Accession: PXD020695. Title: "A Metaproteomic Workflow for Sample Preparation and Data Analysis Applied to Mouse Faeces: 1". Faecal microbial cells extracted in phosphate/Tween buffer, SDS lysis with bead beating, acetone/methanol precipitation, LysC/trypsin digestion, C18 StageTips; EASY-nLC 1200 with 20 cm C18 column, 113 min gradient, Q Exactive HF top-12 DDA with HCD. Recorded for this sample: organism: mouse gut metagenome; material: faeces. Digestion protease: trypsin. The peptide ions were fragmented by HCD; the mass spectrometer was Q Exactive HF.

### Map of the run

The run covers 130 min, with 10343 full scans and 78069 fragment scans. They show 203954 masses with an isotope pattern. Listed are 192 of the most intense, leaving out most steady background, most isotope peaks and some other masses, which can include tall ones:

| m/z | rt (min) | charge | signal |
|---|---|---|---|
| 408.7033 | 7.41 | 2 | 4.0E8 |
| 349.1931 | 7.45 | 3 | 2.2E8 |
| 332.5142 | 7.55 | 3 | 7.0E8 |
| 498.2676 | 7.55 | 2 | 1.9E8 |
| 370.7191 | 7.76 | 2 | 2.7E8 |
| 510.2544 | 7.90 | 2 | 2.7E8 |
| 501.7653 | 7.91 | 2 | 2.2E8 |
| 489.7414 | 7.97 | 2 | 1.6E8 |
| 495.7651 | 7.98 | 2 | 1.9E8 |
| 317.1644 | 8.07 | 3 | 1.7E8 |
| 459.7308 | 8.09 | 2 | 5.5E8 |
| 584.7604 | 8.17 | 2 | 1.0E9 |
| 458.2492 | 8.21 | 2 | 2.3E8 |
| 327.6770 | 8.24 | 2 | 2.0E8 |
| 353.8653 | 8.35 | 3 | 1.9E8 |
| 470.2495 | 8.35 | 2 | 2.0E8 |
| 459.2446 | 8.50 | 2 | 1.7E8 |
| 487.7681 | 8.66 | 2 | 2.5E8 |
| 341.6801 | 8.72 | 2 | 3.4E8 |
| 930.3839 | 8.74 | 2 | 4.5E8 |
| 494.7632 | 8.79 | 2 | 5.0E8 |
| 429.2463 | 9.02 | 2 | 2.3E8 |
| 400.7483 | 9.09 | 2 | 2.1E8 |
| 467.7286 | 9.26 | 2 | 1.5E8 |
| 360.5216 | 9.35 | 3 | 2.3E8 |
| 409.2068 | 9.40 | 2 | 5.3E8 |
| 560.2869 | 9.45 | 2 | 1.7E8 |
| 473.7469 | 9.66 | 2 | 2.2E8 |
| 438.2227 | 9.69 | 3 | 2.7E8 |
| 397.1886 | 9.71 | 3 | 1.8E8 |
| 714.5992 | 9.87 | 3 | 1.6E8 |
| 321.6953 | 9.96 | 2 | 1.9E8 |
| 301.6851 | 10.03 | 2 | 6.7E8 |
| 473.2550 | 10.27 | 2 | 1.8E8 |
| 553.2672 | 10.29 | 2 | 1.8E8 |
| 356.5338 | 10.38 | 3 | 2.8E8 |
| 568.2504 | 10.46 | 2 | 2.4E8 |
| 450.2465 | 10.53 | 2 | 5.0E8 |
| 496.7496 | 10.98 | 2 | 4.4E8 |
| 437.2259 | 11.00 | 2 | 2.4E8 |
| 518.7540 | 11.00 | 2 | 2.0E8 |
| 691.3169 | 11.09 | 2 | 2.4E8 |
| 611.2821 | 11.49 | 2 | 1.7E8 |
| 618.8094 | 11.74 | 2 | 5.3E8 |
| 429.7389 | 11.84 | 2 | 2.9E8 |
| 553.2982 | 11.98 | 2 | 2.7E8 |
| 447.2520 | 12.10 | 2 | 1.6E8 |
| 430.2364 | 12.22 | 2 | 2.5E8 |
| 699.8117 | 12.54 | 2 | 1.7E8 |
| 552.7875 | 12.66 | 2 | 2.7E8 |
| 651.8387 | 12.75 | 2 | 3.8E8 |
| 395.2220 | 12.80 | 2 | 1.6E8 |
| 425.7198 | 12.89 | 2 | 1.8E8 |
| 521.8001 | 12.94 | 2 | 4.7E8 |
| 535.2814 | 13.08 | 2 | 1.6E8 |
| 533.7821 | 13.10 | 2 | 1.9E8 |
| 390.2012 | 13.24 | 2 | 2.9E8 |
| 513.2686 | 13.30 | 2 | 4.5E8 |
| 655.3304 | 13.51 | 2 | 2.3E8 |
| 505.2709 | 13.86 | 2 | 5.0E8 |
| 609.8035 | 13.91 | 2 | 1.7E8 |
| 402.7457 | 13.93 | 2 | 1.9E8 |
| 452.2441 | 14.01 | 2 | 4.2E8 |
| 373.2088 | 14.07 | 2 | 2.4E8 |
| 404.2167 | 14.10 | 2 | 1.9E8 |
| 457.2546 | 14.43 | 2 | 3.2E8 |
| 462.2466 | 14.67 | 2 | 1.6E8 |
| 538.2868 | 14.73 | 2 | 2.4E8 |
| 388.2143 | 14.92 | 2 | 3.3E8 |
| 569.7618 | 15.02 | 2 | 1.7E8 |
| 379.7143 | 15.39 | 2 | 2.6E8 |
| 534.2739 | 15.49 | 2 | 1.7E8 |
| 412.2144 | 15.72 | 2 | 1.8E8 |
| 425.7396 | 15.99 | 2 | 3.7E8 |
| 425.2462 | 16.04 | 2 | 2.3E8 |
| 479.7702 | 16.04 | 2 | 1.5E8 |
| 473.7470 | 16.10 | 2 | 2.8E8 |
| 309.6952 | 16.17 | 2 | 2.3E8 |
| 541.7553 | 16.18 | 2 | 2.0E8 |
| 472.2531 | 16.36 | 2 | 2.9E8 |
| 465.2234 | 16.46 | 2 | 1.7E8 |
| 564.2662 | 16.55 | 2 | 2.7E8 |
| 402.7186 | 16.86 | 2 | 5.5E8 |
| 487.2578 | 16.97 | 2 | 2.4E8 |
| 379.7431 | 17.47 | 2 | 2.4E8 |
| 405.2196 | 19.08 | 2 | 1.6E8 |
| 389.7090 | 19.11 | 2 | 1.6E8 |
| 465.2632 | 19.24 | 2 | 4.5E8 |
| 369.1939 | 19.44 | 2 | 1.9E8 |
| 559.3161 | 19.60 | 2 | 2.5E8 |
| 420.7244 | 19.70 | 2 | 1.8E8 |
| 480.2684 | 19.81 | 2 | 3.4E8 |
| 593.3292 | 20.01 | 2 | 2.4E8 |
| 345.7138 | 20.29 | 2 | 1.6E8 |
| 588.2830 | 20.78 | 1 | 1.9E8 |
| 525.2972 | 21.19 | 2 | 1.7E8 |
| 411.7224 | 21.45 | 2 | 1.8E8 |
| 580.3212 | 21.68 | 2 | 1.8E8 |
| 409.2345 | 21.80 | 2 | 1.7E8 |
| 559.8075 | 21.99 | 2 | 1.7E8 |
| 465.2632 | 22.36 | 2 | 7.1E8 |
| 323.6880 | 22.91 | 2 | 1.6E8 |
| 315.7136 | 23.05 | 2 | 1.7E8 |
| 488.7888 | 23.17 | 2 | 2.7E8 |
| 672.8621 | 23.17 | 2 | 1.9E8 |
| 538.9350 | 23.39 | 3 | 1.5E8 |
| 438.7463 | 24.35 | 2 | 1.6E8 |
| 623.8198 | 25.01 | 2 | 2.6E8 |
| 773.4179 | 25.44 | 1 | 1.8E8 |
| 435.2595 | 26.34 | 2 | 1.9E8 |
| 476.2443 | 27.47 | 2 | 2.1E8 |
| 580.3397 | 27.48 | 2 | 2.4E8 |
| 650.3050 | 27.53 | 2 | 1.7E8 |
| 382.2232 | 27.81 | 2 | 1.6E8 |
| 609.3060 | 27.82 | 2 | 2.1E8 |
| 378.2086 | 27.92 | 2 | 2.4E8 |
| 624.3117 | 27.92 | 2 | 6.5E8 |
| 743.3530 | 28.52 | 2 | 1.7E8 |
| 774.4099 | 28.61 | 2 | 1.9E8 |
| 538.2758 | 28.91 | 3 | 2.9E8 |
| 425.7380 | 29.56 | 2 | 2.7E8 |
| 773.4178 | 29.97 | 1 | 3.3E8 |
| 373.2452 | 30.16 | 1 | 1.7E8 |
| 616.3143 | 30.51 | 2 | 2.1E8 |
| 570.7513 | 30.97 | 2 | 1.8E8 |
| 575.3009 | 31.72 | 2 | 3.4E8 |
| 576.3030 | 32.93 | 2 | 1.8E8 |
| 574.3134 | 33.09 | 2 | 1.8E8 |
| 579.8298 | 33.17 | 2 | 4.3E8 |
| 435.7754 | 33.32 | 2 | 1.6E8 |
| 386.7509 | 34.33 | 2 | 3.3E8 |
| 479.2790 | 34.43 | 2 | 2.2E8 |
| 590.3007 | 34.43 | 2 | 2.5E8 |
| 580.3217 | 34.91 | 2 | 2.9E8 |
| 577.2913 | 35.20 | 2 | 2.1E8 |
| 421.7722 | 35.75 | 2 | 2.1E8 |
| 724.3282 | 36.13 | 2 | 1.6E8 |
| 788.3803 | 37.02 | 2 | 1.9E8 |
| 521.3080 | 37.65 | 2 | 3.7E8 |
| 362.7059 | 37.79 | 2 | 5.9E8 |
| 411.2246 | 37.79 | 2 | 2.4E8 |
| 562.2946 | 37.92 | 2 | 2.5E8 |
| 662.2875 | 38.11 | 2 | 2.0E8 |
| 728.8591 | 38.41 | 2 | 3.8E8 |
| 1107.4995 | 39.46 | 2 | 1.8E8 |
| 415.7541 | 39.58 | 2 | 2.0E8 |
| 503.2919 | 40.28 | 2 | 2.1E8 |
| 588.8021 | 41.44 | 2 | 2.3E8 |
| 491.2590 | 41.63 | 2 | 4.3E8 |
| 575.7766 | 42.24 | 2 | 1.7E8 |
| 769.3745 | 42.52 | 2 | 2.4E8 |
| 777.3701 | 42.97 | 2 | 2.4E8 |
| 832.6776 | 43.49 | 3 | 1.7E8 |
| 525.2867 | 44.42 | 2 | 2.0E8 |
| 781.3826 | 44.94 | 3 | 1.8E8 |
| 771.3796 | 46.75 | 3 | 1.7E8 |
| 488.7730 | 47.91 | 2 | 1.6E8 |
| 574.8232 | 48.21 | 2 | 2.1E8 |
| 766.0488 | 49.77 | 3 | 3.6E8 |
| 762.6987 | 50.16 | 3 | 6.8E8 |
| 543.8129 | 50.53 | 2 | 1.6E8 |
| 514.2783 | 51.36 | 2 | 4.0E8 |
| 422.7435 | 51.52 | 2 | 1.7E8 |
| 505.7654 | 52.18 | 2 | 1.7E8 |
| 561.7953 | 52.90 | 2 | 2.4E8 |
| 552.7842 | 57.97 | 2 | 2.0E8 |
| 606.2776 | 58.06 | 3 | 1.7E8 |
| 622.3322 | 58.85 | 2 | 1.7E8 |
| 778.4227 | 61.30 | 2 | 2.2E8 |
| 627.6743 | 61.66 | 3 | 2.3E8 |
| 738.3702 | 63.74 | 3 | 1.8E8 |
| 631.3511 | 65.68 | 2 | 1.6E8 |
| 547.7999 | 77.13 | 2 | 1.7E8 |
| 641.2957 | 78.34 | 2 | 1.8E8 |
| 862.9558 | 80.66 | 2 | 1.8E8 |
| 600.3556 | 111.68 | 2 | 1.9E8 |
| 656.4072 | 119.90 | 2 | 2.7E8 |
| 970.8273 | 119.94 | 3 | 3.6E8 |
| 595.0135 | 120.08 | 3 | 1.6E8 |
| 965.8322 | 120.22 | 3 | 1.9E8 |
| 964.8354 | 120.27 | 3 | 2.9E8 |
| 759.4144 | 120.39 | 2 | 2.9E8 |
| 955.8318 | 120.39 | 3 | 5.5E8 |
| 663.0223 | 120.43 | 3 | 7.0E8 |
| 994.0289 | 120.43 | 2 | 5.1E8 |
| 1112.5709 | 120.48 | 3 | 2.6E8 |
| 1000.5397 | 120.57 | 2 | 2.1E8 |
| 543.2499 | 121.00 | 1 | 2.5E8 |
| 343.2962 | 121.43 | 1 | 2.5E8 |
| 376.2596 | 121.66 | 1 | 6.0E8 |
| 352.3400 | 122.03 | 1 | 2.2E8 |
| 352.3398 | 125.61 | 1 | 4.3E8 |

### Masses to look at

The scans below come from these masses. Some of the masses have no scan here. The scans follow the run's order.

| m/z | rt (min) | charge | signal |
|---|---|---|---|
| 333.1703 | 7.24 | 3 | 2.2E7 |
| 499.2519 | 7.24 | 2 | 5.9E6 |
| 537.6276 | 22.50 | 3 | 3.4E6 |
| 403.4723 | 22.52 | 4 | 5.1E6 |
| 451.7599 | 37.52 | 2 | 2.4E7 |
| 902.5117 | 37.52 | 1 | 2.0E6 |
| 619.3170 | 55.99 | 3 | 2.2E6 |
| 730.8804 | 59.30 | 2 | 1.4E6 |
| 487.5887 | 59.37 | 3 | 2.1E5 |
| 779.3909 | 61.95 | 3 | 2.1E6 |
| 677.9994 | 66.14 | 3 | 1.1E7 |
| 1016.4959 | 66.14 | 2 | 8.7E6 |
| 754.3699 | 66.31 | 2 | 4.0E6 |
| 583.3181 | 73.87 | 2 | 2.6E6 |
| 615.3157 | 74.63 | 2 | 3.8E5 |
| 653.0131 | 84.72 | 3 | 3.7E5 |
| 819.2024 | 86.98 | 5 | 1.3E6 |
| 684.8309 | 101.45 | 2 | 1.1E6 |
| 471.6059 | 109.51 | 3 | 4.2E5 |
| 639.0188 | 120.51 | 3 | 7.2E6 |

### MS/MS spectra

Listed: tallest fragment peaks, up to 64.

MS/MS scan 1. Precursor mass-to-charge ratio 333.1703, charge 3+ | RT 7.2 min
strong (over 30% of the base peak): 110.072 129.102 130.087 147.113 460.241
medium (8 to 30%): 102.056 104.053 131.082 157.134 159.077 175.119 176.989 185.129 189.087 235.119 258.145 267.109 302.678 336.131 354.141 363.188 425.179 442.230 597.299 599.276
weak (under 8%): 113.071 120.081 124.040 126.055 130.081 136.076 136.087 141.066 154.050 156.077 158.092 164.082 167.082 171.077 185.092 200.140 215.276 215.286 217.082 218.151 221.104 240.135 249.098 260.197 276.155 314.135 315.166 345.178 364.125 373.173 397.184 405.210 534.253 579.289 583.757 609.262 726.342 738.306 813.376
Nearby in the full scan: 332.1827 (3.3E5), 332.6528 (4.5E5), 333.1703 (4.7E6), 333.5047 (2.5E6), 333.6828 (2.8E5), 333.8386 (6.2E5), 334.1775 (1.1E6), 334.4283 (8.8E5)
Labelled peaks:
147.113,y1
276.155,y2
363.188,y3
460.241,y4
597.299,y5
726.342,y6
813.376,y7
185.129,b2
129.102,y1-H2O
130.087,y1-NH3
258.145,y2-H2O
345.178,y3-H2O
442.230,y4-H2O
579.289,y5-H2O
157.134,a2
131.082,internal AS-CO
141.066,internal AS-H2O
159.077,internal AS
167.082,internal PS-H2O
185.092,internal PS
189.087,internal SE-CO
217.082,internal SE
235.119,internal HP
249.098,internal EH-H2O
267.109,internal EH
314.135,internal PSE
336.131,internal SEH-H2O
354.141,internal SEH
425.179,internal ASEH
102.056,imm(E)
110.072,imm(H)
Peptide call: LASEHPSEK
Chance of being right: 0.99

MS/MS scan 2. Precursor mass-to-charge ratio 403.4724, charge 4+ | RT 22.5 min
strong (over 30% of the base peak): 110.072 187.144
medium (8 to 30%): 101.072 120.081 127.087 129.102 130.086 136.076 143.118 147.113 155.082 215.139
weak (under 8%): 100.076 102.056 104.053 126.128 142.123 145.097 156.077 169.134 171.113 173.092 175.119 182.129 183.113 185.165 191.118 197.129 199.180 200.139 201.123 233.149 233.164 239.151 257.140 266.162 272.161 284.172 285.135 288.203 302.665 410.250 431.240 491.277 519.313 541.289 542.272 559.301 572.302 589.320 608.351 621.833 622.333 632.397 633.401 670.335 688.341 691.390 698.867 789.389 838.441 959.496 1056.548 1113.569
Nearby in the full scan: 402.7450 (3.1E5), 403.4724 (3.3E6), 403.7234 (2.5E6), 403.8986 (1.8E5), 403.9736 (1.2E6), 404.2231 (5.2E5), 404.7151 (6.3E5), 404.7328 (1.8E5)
Labelled peaks:
147.113,y1
284.172,y2
431.240,y3
559.301,y4
688.341,y5
789.389,y6
572.302,y9^2
621.833,y10^2
698.867,y12^2
215.139,b2
272.161,b3
129.102,y1-H2O
130.086,y1-NH3
266.162,y2-H2O
541.289,y4-H2O
542.272,y4-NH3
670.335,y5-H2O
197.129,b2-H2O
187.144,a2
127.087,internal GP-CO
143.118,internal LG-CO
155.082,internal GP
171.113,internal LG
257.140,internal FH-CO
285.135,internal FH
410.250,internal GPVR
101.072,imm(Q)
102.056,imm(E)
110.072,imm(H)
120.081,imm(F)
622.333,y10^2+i
Peptide call: TLGPVRPTTEQFHK
Chance of being right: 0.99

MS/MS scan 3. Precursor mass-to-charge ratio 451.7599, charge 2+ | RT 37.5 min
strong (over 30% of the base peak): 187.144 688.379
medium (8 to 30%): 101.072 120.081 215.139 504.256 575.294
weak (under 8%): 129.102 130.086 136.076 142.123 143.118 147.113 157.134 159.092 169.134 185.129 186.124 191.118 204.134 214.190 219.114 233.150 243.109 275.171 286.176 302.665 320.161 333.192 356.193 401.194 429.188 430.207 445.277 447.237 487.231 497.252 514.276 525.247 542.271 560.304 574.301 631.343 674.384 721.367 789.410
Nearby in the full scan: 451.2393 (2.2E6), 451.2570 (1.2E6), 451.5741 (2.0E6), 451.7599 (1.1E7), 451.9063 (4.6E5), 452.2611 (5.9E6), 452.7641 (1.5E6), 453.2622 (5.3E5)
Labelled peaks:
147.113,y1
333.192,y2
447.237,y3
504.256,y4
575.294,y5
688.379,y6
215.139,b2
129.102,y1-H2O
130.086,y1-NH3
430.207,y3-NH3
487.231,y4-NH3
187.144,a2
157.134,internal IA-CO
185.129,internal IA
243.109,internal AGN
356.193,internal IAGN
429.188,internal AGNW
159.092,imm(W)
Peptide call: TIIAGNWK
Chance of being right: 0.99

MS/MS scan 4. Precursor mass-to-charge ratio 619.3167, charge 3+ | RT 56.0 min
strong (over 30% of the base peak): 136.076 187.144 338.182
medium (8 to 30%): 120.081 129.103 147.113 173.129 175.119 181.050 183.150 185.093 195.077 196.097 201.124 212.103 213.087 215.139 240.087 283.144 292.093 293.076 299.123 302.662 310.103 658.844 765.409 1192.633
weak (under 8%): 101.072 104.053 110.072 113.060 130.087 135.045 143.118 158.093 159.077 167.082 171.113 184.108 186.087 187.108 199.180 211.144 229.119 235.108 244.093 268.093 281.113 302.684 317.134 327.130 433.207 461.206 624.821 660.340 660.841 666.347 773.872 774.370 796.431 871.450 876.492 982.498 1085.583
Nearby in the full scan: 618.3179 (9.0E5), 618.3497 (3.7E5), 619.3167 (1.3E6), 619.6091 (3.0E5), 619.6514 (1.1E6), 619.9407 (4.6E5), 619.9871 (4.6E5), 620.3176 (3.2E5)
Labelled peaks:
175.119,y1
338.182,y2
624.821,y11^2
660.340,y12^2
765.409,y14^2
871.450,y16^2
212.103,b2
327.130,b3
158.093,y1-NH3
195.077,b2-NH3
310.103,b3-NH3
184.108,a2
143.118,internal AV-CO
171.113,internal AV
183.150,internal PL-CO
185.093,internal PD-CO
187.108,internal VS
211.144,internal PL
213.087,internal PD
136.076,imm(Y)
660.841,y12^2+i
Peptide call: NPDPLADVSRPAAVDYR
Chance of being right: 0.90

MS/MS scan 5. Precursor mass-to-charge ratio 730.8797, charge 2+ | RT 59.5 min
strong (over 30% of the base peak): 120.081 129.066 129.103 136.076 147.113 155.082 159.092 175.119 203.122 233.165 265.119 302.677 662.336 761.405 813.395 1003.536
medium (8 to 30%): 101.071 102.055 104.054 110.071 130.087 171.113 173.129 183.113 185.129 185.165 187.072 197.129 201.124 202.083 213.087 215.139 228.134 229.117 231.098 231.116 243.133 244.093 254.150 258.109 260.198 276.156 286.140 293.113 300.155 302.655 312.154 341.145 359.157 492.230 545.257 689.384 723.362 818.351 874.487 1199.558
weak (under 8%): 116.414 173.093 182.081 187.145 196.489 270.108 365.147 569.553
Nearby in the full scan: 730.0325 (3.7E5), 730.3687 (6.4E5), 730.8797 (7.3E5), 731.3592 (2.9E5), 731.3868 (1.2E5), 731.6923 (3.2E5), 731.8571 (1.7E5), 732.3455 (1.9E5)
Labelled peaks:
147.113,y1
276.156,y2
492.230,y4
662.336,y6
761.405,y7
874.487,y8
1003.536,y9
129.066,b2
258.109,b3
359.157,b4
129.103,y1-H2O
130.087,y1-NH3
341.145,b4-H2O
101.071,a2
102.055,imm(E)
Peptide call: AGETVEIVGLSEEK
Chance of being right: 0.99

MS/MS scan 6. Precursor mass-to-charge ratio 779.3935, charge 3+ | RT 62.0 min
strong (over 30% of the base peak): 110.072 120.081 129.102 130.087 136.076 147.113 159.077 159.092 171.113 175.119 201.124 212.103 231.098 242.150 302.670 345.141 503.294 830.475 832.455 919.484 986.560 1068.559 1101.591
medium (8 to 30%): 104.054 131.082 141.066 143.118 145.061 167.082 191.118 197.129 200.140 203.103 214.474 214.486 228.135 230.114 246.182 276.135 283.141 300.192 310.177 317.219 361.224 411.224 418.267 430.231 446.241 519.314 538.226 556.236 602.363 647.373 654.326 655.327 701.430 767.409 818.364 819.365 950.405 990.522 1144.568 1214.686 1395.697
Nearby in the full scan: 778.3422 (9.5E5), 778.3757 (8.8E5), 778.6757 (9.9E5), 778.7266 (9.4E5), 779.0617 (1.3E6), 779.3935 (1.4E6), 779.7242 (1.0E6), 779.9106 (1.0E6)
Labelled peaks:
147.113,y1
246.182,y2
317.219,y3
418.267,y4
519.314,y5
647.373,y6
832.455,y8
919.484,y9
990.522,y10
171.113,b2
242.150,b3
446.241,b5
129.102,y1-H2O
130.087,y1-NH3
300.192,y3-NH3
201.124,y4-NH3^2
143.118,a2
212.103,internal AGT-H2O
230.114,internal AGT
276.135,internal GAF
283.141,internal PNA
345.141,internal AGTD
556.236,internal PNAGTD
120.081,imm(F)
Peptide call: IGAFGLTEPNAGTDASGQQTTAVK at M+2
Chance of being right: 0.90
Runners-up: IGAFGLTEPN[Deamidated]AGTDASGQQTTAVK at M+1 [0.10]

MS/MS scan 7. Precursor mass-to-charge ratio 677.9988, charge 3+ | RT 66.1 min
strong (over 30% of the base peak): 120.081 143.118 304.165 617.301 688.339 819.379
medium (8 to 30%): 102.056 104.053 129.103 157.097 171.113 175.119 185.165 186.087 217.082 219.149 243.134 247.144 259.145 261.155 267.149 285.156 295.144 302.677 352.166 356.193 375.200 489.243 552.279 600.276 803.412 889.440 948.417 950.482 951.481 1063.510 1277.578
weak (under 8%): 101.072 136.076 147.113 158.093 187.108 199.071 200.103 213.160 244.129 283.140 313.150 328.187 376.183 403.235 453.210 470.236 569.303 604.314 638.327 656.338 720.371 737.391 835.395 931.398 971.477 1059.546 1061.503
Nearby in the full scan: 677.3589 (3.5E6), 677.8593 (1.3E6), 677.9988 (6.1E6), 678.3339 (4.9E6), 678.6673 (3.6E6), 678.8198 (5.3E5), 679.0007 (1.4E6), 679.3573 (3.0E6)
Labelled peaks:
175.119,y1
304.165,y2
375.200,y3
489.243,y4
617.301,y5
688.339,y6
819.379,y7
948.417,y8
1061.503,y9
1277.578,y11
171.113,b2
285.156,b3
356.193,b4
470.236,b6
569.303,b7
656.338,b8
971.477,b11
158.093,y1-NH3
600.276,y5-NH3
931.398,y8-NH3
267.149,b3-H2O
453.210,b6-NH3
552.279,b7-NH3
638.327,b8-H2O
737.391,b9-H2O
143.118,a2
129.103,internal GV-CO
157.097,internal GV
186.087,internal NA
187.108,internal VS
199.071,internal SE-H2O
200.103,internal AQ
217.082,internal SE
243.134,internal EL
244.129,internal GVS
101.072,imm(Q)
102.056,imm(E)
104.053,imm(M)
Peptide call: AVNAGGVSVSELEMAQNAER
Chance of being right: 0.99

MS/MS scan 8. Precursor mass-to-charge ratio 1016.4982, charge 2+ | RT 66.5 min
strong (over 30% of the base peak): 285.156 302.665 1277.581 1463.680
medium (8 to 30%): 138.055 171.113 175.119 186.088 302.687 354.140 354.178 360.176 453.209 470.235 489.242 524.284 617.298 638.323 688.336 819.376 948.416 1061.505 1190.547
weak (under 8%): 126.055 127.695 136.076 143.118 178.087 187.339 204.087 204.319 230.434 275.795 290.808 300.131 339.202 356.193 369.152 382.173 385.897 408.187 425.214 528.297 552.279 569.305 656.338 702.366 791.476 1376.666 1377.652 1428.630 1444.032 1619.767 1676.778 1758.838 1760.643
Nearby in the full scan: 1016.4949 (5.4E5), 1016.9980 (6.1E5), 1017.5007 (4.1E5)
The same neutral mass as scan 7, at another charge and at about the same time. The peaks in common include that scan's y1, y4, y5, y6, y7, y8, y9 and y11.
Labelled peaks:
175.119,y1
489.242,y4
617.298,y5
688.336,y6
819.376,y7
948.416,y8
1061.505,y9
1190.547,y10
1277.581,y11
1463.680,y13
1619.767,y15
1676.778,y16
171.113,b2
285.156,b3
356.193,b4
470.235,b6
569.305,b7
656.338,b8
453.209,b6-NH3
552.279,b7-NH3
638.323,b8-H2O
143.118,a2
186.088,internal NA
300.131,internal NAGG
Peptide call: AVNAGGVSVSELEMAQNAER
Chance of being right: 0.99

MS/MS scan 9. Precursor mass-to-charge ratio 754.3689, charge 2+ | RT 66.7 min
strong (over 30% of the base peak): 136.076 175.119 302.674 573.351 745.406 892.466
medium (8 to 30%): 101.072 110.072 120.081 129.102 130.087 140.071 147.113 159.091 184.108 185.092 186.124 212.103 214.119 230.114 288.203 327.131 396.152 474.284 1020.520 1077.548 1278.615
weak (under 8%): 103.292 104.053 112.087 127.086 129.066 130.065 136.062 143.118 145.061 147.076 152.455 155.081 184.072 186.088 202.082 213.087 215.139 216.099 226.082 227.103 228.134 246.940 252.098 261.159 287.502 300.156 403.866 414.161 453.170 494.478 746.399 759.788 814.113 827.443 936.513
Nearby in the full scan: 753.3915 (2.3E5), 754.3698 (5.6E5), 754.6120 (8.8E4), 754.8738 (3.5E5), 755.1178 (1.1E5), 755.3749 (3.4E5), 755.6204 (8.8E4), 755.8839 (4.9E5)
Labelled peaks:
175.119,y1
288.203,y2
474.284,y3
573.351,y4
745.406,y6
892.466,y7
1020.520,y8
1077.548,y9
1278.615,y12
230.114,b2
212.103,b2-H2O
213.087,b2-NH3
327.131,b4-NH3
414.161,b5-NH3
101.072,a1
145.061,internal GS
184.072,internal GGS-H2O
186.088,internal GQ
202.082,internal GGS
216.099,internal TGG
112.087,imm(R-NH3)
120.081,imm(F)
159.091,imm(W)
Peptide call: QTGGSGQFGDVWIR
Chance of being right: 0.99

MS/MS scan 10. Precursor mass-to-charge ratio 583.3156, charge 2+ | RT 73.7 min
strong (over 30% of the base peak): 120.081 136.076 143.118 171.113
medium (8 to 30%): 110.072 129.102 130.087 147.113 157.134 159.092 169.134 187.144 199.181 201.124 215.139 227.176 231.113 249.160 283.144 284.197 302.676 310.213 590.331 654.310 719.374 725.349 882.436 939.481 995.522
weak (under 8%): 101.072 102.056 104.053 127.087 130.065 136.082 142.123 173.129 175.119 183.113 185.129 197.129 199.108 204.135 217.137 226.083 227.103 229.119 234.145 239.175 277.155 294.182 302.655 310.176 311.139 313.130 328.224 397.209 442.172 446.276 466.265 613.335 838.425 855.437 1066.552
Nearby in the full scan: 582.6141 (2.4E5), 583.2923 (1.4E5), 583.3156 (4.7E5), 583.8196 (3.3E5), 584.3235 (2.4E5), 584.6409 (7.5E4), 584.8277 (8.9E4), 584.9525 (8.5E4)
Labelled peaks:
147.113,y1
446.276,y3
590.331,y5
719.374,y6
882.436,y7
995.522,y8
1066.552,y9
171.113,b2
284.197,b3
129.102,y1-H2O
130.087,y1-NH3
143.118,a2
157.134,internal AL-CO
185.129,internal AL
249.160,internal LY-CO
277.155,internal LY
102.056,imm(E)
136.076,imm(Y)
159.092,imm(W)
Peptide call: VALYEGSWLK
Chance of being right: 0.99

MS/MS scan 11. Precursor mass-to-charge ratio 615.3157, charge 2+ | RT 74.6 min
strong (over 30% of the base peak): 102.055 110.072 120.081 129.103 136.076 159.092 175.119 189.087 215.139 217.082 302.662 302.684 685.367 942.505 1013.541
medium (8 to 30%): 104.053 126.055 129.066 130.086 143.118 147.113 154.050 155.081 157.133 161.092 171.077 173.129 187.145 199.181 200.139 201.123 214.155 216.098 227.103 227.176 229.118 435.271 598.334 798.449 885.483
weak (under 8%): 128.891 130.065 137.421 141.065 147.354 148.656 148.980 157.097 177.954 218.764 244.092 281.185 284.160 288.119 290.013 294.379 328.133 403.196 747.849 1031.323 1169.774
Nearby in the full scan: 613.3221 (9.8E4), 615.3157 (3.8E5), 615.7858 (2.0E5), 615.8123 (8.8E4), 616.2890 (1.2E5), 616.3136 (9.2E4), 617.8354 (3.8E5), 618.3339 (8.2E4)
Labelled peaks:
175.119,y1
435.271,y3
598.334,y4
685.367,y5
798.449,y6
885.483,y7
942.505,y8
1013.541,y9
217.082,b2
288.119,b3
189.087,a2
129.066,internal AG
173.129,internal SL-CO
201.123,internal SL
216.098,internal AGS
102.055,imm(E)
120.081,imm(F)
136.076,imm(Y)
Peptide call: SEAGSLSYIFR
Chance of being right: 0.99

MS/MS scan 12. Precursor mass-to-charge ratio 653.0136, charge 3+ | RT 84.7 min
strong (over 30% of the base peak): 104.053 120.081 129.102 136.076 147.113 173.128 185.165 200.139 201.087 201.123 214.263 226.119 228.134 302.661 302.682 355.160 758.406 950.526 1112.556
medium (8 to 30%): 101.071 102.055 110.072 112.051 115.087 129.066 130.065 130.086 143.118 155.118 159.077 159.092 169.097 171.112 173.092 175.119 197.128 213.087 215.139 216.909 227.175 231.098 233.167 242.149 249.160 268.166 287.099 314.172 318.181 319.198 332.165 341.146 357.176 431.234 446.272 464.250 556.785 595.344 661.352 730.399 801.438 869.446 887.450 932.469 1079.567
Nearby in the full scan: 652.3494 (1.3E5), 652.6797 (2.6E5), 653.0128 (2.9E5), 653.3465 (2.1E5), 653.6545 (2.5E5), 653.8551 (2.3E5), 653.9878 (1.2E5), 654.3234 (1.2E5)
Labelled peaks:
147.113,y1
319.198,y3
661.352,y6
758.406,y7
887.450,y8
1112.556,y10
556.785,y10^2
201.087,b2
314.172,b3
129.102,y1-H2O
130.086,y1-NH3
201.123,y4-NH3^2
595.344,b6-H2O
102.055,a1
173.092,a2
332.165,internal SLM
341.146,internal PDQ
355.160,internal PQE
431.234,internal VSLM
101.071,imm(Q)
104.053,imm(M)
Peptide call: EAIVSLMVPQEPDQVATK at M+2
Chance of being right: 0.90

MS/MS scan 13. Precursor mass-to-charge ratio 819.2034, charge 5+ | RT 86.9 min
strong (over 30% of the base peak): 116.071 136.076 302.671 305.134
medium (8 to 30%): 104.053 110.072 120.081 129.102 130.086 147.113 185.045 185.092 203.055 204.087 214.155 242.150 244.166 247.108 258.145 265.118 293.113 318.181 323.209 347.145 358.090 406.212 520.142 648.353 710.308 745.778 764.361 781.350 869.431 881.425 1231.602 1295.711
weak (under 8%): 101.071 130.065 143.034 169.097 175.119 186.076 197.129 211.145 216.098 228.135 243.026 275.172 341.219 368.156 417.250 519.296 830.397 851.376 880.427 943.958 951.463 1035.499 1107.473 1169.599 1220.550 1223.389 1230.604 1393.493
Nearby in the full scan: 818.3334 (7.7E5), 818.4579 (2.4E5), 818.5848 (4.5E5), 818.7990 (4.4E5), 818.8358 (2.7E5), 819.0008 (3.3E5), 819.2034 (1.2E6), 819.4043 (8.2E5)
Labelled peaks:
147.113,y1
275.172,y2
406.212,y3
519.296,y4
880.427,y7
830.397,y14^2
943.958,y16^2
368.156,b3
710.308,b6
781.350,b7
764.361,b14^2
869.431,b16^2
129.102,y1-H2O
130.086,y1-NH3
258.145,y2-NH3
347.145,b6-NH3^2
101.071,imm(Q)
104.053,imm(M)
110.072,imm(H)
136.076,imm(Y)
881.425,y7+i
Peptide call: TQ[Deamidated]HNEVAPAQHELAPIYTTTNIATDHNQLTMEIMQK at M+2
Chance of being right: 0.70
Runners-up: TQHN[Deamidated]EVAPAQHELAPIYTTTNIATDHNQLTMEIMQK at M+2 [0.20]

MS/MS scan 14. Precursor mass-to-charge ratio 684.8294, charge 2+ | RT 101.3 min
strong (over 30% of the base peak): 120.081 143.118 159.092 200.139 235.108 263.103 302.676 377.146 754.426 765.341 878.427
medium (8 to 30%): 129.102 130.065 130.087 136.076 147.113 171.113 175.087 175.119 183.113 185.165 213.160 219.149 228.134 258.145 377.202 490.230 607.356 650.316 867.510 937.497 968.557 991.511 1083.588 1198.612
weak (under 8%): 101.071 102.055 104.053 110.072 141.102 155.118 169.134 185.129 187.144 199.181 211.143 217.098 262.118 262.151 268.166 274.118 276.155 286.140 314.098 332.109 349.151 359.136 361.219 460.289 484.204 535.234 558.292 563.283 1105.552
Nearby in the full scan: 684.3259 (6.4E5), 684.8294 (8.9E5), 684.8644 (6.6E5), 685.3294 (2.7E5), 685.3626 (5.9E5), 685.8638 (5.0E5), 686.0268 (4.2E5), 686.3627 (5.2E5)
Labelled peaks:
147.113,y1
276.155,y2
377.202,y3
563.283,y4
650.316,y5
765.341,y6
878.427,y7
991.511,y8
1105.552,y9
263.103,b2
377.146,b3
490.230,b4
129.102,y1-H2O
130.087,y1-NH3
258.145,y2-H2O
359.136,b3-H2O
235.108,a2
349.151,a3
200.139,internal NL-CO
228.134,internal NL
262.118,internal FN
274.118,internal SW
102.055,imm(E)
120.081,imm(F)
159.092,imm(W)
Peptide call: DFNLIDSWTEK at M+1
Chance of being right: 0.99

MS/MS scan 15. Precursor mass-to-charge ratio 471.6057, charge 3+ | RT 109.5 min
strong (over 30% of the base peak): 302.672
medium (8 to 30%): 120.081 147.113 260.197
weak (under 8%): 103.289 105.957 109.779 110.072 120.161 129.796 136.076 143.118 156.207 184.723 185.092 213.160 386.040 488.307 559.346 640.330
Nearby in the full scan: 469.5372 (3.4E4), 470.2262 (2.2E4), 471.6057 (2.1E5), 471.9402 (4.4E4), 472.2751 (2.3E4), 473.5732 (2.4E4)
Labelled peaks: no assignments
Peptide call: no confident match

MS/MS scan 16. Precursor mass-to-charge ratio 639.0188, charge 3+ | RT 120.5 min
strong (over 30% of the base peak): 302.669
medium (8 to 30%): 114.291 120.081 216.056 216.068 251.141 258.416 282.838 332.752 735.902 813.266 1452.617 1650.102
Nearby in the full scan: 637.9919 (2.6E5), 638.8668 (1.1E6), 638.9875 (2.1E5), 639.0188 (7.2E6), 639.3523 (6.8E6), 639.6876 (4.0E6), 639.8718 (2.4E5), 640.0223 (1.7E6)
Labelled peaks: no assignments
Peptide call: unassigned

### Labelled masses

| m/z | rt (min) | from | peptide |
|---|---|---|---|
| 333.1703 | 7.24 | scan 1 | LASEHPSEK |
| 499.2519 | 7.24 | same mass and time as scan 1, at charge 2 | LASEHPSEK |
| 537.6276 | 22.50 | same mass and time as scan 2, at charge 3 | TLGPVRPTTEQFHK |
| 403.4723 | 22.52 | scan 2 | TLGPVRPTTEQFHK |
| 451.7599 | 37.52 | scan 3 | TIIAGNWK |
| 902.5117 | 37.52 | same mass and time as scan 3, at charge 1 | TIIAGNWK |
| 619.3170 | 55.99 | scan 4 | NPDPLADVSRPAAVDYR |
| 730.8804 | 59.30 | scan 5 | AGETVEIVGLSEEK |
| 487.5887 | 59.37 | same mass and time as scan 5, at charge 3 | AGETVEIVGLSEEK |
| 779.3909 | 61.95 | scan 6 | IGAFGLTEPNAGTDASGQQTTAVK at M+2 |
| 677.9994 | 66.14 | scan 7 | AVNAGGVSVSELEMAQNAER |
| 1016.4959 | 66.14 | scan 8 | AVNAGGVSVSELEMAQNAER |
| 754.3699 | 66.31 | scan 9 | QTGGSGQFGDVWIR |
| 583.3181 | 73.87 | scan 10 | VALYEGSWLK |
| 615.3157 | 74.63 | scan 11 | SEAGSLSYIFR |
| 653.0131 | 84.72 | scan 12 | EAIVSLMVPQEPDQVATK at M+2 |
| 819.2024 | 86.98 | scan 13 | TQ[Deamidated]HNEVAPAQHELAPIYTTTNIATDHNQLTMEIMQK at M+2 (uncertain) |
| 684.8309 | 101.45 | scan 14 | DFNLIDSWTEK at M+1 |
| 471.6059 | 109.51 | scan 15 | unlabelled |
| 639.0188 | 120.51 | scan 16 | unlabelled |